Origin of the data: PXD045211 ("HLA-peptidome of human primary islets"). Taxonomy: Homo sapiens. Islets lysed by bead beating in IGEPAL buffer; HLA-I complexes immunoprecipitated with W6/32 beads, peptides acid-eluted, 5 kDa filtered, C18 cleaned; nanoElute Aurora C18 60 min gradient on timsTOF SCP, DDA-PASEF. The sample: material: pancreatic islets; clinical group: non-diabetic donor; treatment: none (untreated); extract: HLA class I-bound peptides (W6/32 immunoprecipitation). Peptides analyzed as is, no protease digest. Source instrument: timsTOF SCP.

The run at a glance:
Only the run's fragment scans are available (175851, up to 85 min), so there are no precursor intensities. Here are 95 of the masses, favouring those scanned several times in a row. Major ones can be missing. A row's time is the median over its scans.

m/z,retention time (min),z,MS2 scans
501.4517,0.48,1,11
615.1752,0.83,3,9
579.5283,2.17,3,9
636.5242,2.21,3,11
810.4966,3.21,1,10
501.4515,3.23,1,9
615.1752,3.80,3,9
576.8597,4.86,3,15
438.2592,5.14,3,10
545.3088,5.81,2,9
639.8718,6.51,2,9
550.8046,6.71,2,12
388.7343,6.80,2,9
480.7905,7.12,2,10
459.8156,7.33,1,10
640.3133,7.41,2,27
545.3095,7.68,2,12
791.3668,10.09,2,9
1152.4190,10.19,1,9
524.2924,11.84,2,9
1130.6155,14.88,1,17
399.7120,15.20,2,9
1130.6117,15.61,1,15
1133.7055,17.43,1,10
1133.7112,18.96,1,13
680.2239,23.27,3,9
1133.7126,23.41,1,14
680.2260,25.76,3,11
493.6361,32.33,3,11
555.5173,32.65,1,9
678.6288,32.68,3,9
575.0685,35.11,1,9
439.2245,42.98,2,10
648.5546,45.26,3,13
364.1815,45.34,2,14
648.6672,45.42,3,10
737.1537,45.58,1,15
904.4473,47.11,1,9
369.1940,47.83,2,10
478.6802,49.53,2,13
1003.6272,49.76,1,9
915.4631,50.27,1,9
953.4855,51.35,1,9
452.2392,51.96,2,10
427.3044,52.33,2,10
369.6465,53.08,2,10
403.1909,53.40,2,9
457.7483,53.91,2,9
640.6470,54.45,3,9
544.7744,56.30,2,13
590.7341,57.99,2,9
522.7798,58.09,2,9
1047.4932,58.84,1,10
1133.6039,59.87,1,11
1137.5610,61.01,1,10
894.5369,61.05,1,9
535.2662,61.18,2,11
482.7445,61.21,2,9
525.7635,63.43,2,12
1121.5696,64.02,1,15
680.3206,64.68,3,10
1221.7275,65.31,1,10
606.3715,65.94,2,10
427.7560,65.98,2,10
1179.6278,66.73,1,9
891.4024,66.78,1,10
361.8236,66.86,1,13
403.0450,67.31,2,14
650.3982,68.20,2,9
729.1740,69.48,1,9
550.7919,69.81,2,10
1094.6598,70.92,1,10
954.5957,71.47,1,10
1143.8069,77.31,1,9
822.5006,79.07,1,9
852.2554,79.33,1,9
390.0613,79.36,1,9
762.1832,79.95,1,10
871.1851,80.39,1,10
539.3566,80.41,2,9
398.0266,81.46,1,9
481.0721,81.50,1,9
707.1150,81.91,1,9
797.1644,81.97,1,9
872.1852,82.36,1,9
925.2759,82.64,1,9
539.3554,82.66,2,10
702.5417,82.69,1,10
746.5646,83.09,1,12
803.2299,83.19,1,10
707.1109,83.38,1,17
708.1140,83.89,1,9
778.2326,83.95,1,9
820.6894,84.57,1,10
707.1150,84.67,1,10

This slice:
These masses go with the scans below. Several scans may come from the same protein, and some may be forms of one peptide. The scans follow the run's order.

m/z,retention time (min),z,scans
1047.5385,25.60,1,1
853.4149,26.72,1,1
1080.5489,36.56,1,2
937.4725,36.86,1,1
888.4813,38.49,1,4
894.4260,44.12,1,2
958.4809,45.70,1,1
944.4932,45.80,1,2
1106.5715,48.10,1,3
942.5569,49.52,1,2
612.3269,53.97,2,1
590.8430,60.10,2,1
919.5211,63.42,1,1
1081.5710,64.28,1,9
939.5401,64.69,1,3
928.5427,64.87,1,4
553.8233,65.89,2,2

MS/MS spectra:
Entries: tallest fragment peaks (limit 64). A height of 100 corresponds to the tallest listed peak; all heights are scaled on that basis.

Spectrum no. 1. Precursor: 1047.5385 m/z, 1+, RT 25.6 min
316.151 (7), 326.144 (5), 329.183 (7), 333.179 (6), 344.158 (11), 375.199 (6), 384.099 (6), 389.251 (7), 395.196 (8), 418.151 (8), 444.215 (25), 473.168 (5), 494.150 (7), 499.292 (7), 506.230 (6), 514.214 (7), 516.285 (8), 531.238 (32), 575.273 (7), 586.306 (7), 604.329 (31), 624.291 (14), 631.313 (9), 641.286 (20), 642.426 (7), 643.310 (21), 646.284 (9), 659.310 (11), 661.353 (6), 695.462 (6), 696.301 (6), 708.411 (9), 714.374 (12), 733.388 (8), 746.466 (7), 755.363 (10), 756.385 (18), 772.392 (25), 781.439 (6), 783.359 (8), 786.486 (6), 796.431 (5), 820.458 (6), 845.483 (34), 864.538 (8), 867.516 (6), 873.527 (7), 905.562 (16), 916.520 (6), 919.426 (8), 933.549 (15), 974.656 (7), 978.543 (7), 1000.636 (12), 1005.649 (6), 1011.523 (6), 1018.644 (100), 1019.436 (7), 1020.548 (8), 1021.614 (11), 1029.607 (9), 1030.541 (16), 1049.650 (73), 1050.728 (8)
Identified fragments: 389.251 y3 +LEK, 604.329 y5 +SQ, 845.483 y7 +IQ, 316.151 b3 +SDI, 444.215 b4 +Q, 531.238 b5 +S, 659.310 b6 +Q, 772.392 b7 +L, 499.292 y4-H2O, 586.306 y5-H2O, 714.374 y6-H2O, 514.214 b5-NH3, 641.286 b6-H2O, 755.363 b7-NH3, 631.313 a6, 1030.541 parent-NH3, 326.144 internal QSQ-H2O, 329.183 internal IQS, 344.158 internal QSQ
Peptide candidates:
#1 SDIQSQLEK	95%

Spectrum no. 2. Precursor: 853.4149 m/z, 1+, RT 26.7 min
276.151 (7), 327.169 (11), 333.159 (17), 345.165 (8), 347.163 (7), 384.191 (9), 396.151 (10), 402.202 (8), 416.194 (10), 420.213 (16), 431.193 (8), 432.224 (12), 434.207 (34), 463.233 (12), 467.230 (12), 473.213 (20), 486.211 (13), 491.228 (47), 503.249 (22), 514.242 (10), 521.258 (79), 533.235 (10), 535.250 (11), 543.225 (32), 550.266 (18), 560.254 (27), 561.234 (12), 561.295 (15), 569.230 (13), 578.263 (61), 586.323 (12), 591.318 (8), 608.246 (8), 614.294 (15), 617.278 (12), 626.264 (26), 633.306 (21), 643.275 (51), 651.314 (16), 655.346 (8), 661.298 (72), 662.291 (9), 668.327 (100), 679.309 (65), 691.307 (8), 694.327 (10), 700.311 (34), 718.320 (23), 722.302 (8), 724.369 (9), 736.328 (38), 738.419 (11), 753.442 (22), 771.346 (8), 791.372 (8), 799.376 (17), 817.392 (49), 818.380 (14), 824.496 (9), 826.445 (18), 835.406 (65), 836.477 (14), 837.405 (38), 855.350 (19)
Identified fragments: 276.151 y3 +TGV, 420.213 y5 +GS, 521.258 y6 +T, 668.327 y7 +F, 333.159 b3 +GQF, 434.207 b4 +T, 491.228 b5 +G, 578.263 b6 +S, 679.309 b7 +T, 736.328 b8 +G, 402.202 y5-H2O, 503.249 y6-H2O, 416.194 b4-H2O, 473.213 b5-H2O, 560.254 b6-H2O, 561.234 b6-NH3, 661.298 b7-H2O, 662.291 b7-NH3, 718.320 b8-H2O, 463.233 a5, 550.266 a6, 651.314 a7, 835.406 parent-H2O, 347.163 internal TGST
Peptide candidates:
#1 GQFTGSTGV	99%

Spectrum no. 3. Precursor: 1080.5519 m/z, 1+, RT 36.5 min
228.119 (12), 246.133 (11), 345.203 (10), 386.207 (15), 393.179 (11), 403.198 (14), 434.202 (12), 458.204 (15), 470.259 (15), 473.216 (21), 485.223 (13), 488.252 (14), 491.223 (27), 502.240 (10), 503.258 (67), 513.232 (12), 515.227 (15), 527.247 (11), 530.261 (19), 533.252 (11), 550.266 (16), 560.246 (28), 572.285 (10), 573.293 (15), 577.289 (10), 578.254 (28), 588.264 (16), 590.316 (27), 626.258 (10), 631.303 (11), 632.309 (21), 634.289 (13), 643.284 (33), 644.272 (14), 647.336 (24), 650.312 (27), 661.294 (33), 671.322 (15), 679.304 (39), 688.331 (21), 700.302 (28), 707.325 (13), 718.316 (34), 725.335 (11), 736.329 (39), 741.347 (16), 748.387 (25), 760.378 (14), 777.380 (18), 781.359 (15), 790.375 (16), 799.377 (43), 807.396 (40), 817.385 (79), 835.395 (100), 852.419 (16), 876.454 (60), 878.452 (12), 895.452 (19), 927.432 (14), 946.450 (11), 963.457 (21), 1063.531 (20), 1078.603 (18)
Compared with scan 2, the neutral mass is about 227.14 Da heavier. Recurring here: that scan's b4, b5, b6, b7 and b8. Shifted by that mass: scan 2's y5 to 647.336 (y7 here), y6 to 748.387 (y8 here), y7 to 895.452 (y9 here).
Identified fragments: 590.316 y6, 647.336 y7 +G, 748.387 y8 +T, 895.452 y9 +F, 434.202 b4, 491.223 b5 +G, 578.254 b6 +S, 679.304 b7 +T, 736.329 b8 +G, 835.395 b9 +V, 963.457 b10 +Q, 573.293 y6-NH3, 473.216 b5-H2O, 560.246 b6-H2O, 661.294 b7-H2O, 718.316 b8-H2O, 817.385 b9-H2O, 550.266 a6, 807.396 a9, 386.207 internal TGVQ, 393.179 internal FTGS
Peptide candidates:
#1 GQFTGSTGVQV	99%

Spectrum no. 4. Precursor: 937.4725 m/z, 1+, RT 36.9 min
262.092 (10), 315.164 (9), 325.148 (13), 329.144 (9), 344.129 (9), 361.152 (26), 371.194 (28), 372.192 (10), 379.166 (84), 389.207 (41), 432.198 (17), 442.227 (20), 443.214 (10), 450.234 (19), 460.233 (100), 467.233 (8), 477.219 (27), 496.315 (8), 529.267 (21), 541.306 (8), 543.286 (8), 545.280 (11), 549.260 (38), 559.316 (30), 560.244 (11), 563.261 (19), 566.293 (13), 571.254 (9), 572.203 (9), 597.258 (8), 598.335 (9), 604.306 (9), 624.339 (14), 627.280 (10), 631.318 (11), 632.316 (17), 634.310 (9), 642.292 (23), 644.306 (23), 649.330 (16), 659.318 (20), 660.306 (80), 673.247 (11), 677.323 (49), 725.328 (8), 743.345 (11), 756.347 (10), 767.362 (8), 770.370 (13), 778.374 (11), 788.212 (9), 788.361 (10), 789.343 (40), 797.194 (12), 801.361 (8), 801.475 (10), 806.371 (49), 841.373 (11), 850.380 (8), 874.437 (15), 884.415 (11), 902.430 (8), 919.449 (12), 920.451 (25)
Identified fragments: 389.207 y3 +QEL, 460.233 y4 +A, 559.316 y5 +V, 379.166 b3 +YNT, 549.260 b5 +VA, 677.323 b6 +Q, 806.371 b7 +E, 371.194 y3-H2O, 442.227 y4-H2O, 443.214 y4-NH3, 541.306 y5-H2O, 659.318 b6-H2O, 660.306 b6-NH3, 788.361 b7-H2O, 789.343 b7-NH3, 649.330 a6, 778.374 a7, 919.449 parent-H2O, 920.451 parent-NH3, 315.164 internal NTV, 329.144 internal AQE, 372.192 y3-H2O 13C
Peptide candidates:
#1 YNTVAQEL	98%

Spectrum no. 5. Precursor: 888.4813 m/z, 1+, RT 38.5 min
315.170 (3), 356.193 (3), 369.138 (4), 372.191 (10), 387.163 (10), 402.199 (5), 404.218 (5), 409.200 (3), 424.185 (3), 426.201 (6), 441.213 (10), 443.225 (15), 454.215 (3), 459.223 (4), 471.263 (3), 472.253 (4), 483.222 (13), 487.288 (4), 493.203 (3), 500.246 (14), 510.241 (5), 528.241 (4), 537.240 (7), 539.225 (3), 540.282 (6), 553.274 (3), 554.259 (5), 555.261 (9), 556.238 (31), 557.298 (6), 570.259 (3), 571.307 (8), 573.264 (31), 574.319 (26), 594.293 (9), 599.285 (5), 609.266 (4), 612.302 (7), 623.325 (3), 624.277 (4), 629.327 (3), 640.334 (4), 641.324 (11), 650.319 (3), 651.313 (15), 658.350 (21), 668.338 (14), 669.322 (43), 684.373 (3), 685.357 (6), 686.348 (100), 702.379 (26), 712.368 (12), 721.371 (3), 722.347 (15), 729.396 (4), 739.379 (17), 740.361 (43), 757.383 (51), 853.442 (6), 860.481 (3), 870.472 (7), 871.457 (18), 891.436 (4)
Identified fragments: 487.288 y5, 574.319 y6 +S, 702.379 y7 +Q, 315.170 b3 +SVQ, 402.199 b4 +S, 459.223 b5 +G, 573.264 b6 +N, 686.348 b7 +L, 757.383 b8 +A, 557.298 y6-NH3, 684.373 y7-H2O, 685.357 y7-NH3, 441.213 b5-H2O, 556.238 b6-NH3, 668.338 b7-H2O, 669.322 b7-NH3, 739.379 b8-H2O, 740.361 b8-NH3, 658.350 a7, 729.396 a8, 870.472 parent-H2O, 871.457 parent-NH3, 356.193 internal GNLA, 372.191 internal VQSG, 387.163 internal QSGN
Peptide candidates:
#1 SVQSGNLAL	99%

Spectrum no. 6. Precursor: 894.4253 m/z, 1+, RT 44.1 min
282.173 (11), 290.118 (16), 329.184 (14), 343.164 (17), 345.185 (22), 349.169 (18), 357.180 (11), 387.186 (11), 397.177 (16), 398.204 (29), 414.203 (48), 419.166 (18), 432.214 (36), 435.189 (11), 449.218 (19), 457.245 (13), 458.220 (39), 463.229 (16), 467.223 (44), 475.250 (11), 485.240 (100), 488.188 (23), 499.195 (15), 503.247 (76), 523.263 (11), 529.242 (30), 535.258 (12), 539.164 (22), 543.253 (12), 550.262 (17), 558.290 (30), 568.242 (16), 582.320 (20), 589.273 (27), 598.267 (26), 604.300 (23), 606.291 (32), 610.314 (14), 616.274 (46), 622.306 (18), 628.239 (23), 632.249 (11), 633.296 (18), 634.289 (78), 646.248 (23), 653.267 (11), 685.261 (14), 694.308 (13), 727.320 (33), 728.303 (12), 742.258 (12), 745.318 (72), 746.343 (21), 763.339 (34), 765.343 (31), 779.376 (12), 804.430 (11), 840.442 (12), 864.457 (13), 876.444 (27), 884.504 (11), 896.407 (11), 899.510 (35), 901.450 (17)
Identified fragments: 463.229 y4, 550.262 y5 +S, 345.185 b4, 432.214 b5 +S, 503.247 b6 +A, 634.289 b7 +M, 763.339 b8 +E, 414.203 b5-H2O, 485.240 b6-H2O, 475.250 a6, 606.291 a7, 290.118 internal SAM, 329.184 internal VASA, 419.166 internal SAME
Peptide candidates:
#1 SSVASAMEL	99%

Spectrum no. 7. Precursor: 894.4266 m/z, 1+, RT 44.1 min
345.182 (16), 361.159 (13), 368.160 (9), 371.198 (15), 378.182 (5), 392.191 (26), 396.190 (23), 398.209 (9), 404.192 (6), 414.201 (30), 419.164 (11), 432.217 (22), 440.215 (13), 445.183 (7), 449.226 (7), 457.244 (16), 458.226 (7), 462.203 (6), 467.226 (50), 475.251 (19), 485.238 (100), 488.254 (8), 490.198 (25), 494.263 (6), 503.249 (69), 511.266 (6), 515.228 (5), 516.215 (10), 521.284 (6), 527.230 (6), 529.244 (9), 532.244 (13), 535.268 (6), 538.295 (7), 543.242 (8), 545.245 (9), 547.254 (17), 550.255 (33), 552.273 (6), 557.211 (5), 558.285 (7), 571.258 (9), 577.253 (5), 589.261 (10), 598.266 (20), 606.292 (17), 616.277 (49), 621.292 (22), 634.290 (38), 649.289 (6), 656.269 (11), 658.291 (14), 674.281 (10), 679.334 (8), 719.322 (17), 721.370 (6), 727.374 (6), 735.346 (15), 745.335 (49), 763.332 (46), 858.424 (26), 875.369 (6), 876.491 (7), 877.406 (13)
The same precursor as scan 6 and at about the same time. Recurring here: that scan's b4, b5, b6, b7, b8 and y5.
Identified fragments: 392.191 y3 +MEL, 550.255 y5 +SA, 621.292 y6 +A, 345.182 b4, 432.217 b5 +S, 503.249 b6 +A, 634.290 b7 +M, 763.332 b8 +E, 532.244 y5-H2O, 414.201 b5-H2O, 485.238 b6-H2O, 616.277 b7-H2O, 745.335 b8-H2O, 475.251 a6, 606.292 a7, 735.346 a8, 877.406 parent-NH3, 361.159 internal ASAM, 419.164 internal SAME
Peptide candidates:
#1 SSVASAMEL	99%

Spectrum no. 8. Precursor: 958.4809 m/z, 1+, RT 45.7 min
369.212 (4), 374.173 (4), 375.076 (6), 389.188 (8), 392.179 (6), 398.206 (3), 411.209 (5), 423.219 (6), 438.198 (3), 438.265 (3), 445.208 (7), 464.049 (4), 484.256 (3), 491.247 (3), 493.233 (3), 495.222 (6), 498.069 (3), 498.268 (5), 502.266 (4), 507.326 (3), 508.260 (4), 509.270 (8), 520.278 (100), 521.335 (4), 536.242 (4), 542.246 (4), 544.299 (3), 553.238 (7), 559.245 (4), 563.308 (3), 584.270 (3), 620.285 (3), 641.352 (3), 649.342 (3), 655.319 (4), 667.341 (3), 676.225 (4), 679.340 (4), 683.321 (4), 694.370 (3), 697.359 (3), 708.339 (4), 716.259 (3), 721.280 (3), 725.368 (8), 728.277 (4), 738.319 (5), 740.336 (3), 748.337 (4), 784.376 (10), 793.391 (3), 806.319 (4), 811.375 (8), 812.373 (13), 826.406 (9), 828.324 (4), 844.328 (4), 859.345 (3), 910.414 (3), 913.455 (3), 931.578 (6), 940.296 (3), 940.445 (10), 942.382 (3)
Identified fragments: 423.219 y3 +FEK, 520.278 y4 +P, 667.341 y5 +F, 811.375 y7 +SG, 536.242 b5, 683.321 b6 +F, 812.373 b7 +E, 502.266 y4-H2O, 649.342 y5-H2O, 793.391 y7-H2O, 508.260 a5, 655.319 a6, 940.445 parent-H2O, 374.173 internal PFE
Peptide candidates:
#1 FSGFPFEK	99%

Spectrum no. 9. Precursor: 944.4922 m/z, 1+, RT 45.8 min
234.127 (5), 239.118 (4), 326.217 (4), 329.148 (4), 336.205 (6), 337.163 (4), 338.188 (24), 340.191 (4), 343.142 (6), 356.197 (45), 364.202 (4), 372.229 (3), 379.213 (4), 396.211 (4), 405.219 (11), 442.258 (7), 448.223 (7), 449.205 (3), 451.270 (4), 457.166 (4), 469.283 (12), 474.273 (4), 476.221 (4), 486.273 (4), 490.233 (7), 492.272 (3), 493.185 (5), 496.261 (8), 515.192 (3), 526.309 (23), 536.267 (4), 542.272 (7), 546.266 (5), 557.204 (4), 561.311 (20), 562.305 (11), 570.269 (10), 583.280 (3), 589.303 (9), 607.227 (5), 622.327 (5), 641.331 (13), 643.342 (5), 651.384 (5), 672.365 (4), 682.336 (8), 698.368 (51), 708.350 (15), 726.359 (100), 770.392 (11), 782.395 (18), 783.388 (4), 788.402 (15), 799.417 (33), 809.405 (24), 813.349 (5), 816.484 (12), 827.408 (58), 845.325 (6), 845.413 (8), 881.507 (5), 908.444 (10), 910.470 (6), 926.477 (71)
Identified fragments: 356.197 y3 +HTV, 469.283 y4 +L, 526.309 y5 +G, 641.331 y6 +D, 788.402 y7 +F, 476.221 b5, 589.303 b6 +L, 726.359 b7 +H, 827.408 b8 +T, 338.188 y3-H2O, 451.270 y4-H2O, 770.392 y7-H2O, 708.350 b7-H2O, 809.405 b8-H2O, 448.223 a5, 561.311 a6, 698.368 a7, 799.417 a8, 926.477 parent-H2O, 239.118 internal HT, 562.305 a6 13C
Peptide candidates:
#1 GVFDGLHTV	99%

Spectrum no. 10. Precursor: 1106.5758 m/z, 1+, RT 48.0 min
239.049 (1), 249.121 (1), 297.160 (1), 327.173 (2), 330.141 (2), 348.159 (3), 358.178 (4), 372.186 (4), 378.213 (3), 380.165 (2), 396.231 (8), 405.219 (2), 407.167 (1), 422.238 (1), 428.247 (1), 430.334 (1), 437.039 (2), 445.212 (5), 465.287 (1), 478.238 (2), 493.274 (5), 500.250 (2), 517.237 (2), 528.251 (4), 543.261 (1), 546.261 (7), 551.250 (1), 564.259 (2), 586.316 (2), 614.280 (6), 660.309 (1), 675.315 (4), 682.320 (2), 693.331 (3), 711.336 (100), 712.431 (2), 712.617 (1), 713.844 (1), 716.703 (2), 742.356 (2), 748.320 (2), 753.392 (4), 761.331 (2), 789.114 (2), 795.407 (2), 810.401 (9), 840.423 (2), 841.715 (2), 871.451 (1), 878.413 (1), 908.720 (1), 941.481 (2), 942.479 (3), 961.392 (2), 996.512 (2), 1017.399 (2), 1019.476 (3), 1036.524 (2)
Identified fragments: 517.237 y4, 614.280 y5 +P, 711.336 y6 +P, 810.401 y7 +V, 297.160 b3 +APQ, 396.231 b4 +V, 493.274 b5 +P, 753.392 b7 +PY, 840.423 b8 +S, 941.481 b9 +T, 249.121 y2-H2O, 693.331 y6-H2O, 465.287 a5, 330.141 internal PYS-H2O, 348.159 internal PYS, 358.178 internal PPY, 422.238 internal PQVP, 445.212 internal PPYS, 546.261 internal PPYST
Peptide candidates:
#1 APQVPPYSTF	99%

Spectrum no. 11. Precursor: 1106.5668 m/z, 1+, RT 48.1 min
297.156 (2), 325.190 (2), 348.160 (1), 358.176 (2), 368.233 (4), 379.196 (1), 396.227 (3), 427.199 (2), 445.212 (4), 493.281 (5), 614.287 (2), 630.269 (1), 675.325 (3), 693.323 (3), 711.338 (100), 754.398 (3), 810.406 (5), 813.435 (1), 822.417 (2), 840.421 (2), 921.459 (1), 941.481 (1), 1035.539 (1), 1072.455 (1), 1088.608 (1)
The same precursor as scan 10 and at about the same time. Shared peaks include scan 10's b3, b4, b5, b8, b9, y5, y6 and y7.
Identified fragments: 614.287 y5, 711.338 y6 +P, 810.406 y7 +V, 1035.539 y9 +PQ, 297.156 b3 +APQ, 396.227 b4 +V, 493.281 b5 +P, 840.421 b8 +PYS, 941.481 b9 +T, 693.323 y6-H2O, 822.417 b8-H2O, 368.233 a4, 325.190 internal PQV, 348.160 internal PYS, 358.176 internal PPY, 445.212 internal PPYS
Peptide candidates:
#1 APQVPPYSTF	99%

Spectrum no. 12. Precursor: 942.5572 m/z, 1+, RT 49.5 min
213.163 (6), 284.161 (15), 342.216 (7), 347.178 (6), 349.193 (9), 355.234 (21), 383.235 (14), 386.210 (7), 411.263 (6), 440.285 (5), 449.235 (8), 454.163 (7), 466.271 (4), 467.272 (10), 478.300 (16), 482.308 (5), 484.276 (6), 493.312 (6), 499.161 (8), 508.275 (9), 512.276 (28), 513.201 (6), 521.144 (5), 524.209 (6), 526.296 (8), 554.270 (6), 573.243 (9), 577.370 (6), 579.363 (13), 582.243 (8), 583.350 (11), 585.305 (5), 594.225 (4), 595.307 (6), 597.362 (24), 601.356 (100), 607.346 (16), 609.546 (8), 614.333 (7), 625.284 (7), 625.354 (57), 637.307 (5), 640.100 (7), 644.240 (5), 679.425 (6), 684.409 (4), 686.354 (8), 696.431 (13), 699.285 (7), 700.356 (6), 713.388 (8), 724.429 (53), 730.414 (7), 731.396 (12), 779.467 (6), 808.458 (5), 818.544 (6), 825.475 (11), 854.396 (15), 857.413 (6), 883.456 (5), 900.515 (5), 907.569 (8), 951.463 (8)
Identified fragments: 601.356 y6, 730.414 y7 +E, 213.163 b2 +VL, 342.216 b3 +E, 526.296 b5 +PS, 625.354 b6 +V, 724.429 b7 +V, 825.475 b8 +T, 583.350 y6-H2O, 508.275 b5-H2O, 607.346 b6-H2O, 597.362 a6, 696.431 a7, 284.161 internal PSV, 383.235 internal PSVV, 484.276 internal PSVVT
Peptide candidates:
#1 VLEPSVVTV	99%

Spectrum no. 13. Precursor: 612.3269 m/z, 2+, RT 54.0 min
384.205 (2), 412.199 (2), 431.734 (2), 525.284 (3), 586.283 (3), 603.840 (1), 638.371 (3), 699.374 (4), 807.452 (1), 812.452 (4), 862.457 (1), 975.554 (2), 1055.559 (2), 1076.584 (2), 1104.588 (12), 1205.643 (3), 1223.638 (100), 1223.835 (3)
Identified fragments: 586.283 y5, 699.374 y6 +L, 812.452 y7 +I, 1055.559 y9 +GW, 412.199 b4, 525.284 b5 +I, 638.371 b6 +L, 862.457 b8 +SH, 431.734 b8^2+, 975.554 b9 +L, 1104.588 b10 +E, 384.205 a4, 1076.584 a10, 1223.638 parent
Peptide candidates:
#1 PAGWILSHLET	99%

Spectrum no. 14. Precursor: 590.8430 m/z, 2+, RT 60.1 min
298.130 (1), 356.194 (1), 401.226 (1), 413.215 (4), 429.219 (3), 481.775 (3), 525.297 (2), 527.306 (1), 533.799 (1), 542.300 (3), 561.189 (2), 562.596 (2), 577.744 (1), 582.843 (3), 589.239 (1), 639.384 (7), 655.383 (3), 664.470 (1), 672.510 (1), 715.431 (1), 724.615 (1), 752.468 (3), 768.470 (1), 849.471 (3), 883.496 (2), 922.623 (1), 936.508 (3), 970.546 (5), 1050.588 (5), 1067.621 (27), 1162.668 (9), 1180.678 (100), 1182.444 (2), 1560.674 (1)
Identified fragments: 356.194 y3 +HSL, 413.215 y4 +G, 639.384 y6 +LL, 752.468 y7 +I, 883.496 y8 +M, 970.546 y9 +S, 429.219 b4, 542.300 b5 +I, 655.383 b6 +L, 768.470 b7 +L, 481.775 b9^2+ +GH, 525.297 b10^2+ +S, 401.226 a4, 1180.678 parent
Peptide candidates:
#1 IPSMILLGHSL	99%

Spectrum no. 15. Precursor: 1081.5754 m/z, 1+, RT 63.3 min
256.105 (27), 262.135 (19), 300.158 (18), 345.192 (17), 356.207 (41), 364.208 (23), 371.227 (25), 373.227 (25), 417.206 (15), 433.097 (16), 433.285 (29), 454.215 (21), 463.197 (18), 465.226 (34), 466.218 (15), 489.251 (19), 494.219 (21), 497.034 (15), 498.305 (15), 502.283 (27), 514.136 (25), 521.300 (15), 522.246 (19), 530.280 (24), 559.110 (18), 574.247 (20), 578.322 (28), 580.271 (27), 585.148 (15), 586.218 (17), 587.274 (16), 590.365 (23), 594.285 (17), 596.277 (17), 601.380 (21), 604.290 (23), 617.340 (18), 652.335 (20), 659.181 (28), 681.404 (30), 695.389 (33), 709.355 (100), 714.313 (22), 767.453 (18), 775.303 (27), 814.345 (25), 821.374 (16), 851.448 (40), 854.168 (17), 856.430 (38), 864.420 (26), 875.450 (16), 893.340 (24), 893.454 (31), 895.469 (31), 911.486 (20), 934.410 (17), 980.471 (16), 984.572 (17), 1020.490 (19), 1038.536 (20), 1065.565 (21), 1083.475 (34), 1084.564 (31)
Identified fragments: 465.226 y4, 709.355 y6 +PF, 856.430 y7 +F, 373.227 b3 +KPF, 617.340 b5 +PF, 893.454 b7 +FE, 300.158 y3-H2O, 594.285 y5-H2O, 875.450 b7-H2O
Peptide candidates:
#1 KPFPFFEGL	98%

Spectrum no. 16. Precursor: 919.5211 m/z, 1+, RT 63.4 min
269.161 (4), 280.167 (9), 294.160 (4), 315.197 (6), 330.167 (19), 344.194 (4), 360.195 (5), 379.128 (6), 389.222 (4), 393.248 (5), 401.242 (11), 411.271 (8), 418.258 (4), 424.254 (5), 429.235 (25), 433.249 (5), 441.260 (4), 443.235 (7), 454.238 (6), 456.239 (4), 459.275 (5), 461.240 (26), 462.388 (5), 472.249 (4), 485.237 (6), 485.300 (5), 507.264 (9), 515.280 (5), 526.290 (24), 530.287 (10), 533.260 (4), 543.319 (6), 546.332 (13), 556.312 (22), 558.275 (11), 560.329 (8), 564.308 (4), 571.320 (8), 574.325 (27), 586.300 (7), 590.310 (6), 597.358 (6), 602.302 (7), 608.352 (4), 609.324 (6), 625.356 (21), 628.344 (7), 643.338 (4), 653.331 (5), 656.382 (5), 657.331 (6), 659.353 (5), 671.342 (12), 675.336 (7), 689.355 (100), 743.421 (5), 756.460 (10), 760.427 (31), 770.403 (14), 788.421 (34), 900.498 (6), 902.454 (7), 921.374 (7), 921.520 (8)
Identified fragments: 459.275 y4, 560.329 y5 +T, 756.460 y7 +PV, 360.195 b3 +YPV, 461.240 b4 +T, 574.325 b5 +L, 689.355 b6 +D, 788.421 b7 +V, 443.235 b4-H2O, 556.312 b5-H2O, 671.342 b6-H2O, 770.403 b7-H2O, 433.249 a4, 546.332 a5, 760.427 a7, 330.167 internal TLD, 429.235 internal VTLD, 526.290 internal PVTLD, 625.356 internal PVTLDV
Peptide candidates:
#1 YPVTLDVL	99%

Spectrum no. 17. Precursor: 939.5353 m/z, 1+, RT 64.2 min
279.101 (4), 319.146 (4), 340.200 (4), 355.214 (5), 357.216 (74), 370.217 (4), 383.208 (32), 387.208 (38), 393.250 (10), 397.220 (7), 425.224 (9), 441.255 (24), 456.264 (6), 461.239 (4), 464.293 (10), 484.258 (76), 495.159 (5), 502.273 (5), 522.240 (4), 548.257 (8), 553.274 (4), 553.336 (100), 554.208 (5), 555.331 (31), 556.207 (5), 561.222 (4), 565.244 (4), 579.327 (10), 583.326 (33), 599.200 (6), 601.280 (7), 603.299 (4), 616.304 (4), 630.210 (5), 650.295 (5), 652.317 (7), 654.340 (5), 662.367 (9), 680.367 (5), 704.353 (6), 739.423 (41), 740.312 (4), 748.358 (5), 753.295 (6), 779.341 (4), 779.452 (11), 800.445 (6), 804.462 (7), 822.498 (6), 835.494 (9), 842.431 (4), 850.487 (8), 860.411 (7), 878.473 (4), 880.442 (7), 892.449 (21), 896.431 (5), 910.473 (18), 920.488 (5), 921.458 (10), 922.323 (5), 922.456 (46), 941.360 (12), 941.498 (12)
Identified fragments: 357.216 y4, 553.336 y6 +PV, 739.423 y7 +W, 387.208 b3 +SLW, 484.258 b4 +P, 583.326 b5 +V, 680.367 b6 +P, 779.452 b7 +V, 850.487 b8 +A, 662.367 b6-H2O, 456.264 a4, 555.331 a5, 822.498 a8, 383.208 internal WPV, 393.250 internal PVPV, 397.220 internal LWP, 464.293 internal PVPVA
Peptide candidates:
#1 SLWPVPVAA	99%

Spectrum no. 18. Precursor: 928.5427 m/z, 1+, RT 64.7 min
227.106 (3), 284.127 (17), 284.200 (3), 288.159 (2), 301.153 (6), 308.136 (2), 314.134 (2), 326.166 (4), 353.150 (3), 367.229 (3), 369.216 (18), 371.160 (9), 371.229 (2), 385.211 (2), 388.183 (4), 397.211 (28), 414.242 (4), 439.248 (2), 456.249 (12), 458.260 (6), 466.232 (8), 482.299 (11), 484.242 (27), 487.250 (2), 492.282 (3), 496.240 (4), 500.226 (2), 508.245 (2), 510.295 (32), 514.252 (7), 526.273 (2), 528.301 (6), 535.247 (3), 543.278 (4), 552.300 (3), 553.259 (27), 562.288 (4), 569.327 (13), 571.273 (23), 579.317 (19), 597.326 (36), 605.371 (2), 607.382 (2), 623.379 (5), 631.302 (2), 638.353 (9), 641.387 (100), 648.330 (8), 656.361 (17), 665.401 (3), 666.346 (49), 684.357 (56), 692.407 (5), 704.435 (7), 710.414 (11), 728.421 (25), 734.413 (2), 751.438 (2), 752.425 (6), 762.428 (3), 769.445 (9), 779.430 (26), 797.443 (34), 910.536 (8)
Identified fragments: 641.387 y6, 728.421 y7 +S, 288.159 b3 +SLS, 385.211 b4 +P, 514.252 b5 +E, 571.273 b6 +G, 684.357 b7 +L, 797.443 b8 +L, 623.379 y6-H2O, 710.414 y7-H2O, 496.240 b5-H2O, 553.259 b6-H2O, 666.346 b7-H2O, 779.430 b8-H2O, 543.278 a6, 656.361 a7, 769.445 a8, 910.536 parent-H2O, 227.106 internal PE, 284.127 internal PEG, 284.200 internal GLL, 314.134 internal SPE, 371.160 internal SPEG, 397.211 internal PEGL, 510.295 internal PEGLL
Peptide candidates:
#1 SLSPEGLLI	99%

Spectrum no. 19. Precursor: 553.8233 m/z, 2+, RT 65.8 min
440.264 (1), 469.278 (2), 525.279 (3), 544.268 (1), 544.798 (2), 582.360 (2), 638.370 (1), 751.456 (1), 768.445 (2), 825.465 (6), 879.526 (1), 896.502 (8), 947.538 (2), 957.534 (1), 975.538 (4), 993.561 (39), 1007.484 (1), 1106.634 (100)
Identified fragments: 469.278 y4, 582.360 y5 +I, 768.445 y6 +W, 825.465 y7 +G, 896.502 y8 +A, 993.561 y9 +P, 525.279 b5, 638.370 b6 +I, 751.456 b7 +L, 975.538 b9 +SH, 957.534 b9-H2O, 947.538 a9, 1106.634 parent
Peptide candidates:
#1 LPAGWILSHL	99%

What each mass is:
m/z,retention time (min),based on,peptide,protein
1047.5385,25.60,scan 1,SDIQSQLEK,DDX18
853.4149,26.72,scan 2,GQFTGSTGV,SON
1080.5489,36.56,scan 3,GQFTGSTGVQV,SON
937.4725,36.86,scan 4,YNTVAQEL,SON
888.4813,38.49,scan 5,SVQSGNLAL,PTBP1
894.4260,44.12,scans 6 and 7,SSVASAMEL,SON
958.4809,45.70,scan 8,FSGFPFEK,DEK
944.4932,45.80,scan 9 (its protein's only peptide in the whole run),GVFDGLHTV,BTD (rests on one peptide)
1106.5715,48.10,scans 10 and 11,APQVPPYSTF,HSPB8
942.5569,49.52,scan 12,VLEPSVVTV,SON
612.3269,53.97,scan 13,PAGWILSHLET,COX8A
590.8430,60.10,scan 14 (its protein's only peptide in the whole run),IPSMILLGHSL,ABHD4 (rests on one peptide)
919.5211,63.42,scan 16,YPVTLDVL,PTBP1 (or a close relative)
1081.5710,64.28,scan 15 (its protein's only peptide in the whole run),KPFPFFEGL,SP110 (rests on one peptide)
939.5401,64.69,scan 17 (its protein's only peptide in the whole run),SLWPVPVAA,TTC28 (rests on one peptide)
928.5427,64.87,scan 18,SLSPEGLLI,HSPB8
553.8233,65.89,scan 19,LPAGWILSHL,COX8A

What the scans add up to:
- Scans 2, 3, 4, 6, 7 and 12: 5 peptides of Protein SON (SON, P18583). These scans cover residues 375-383, 684-691, 1383-1391 and 2268-2278 of its 2426 residues.
- Scans 5 and 16: 2 peptides of Polypyrimidine tract-binding protein 1 (PTBP1, P26599). These scans cover residues 156-164 and 193-200 of its 557 residues. 1 of the peptides could also come from a close relative.
- Scans 10, 11 and 18: 2 peptides of Heat shock protein beta-8 (HSPB8, Q9UJY1). These scans cover residues 157-165 and 168-177 of its 196 residues.
- Scans 13 and 19: 2 peptides of Cytochrome c oxidase subunit 8A, mitochondrial (COX8A, P10176). These scans cover residues 53-64 of its 69 residues.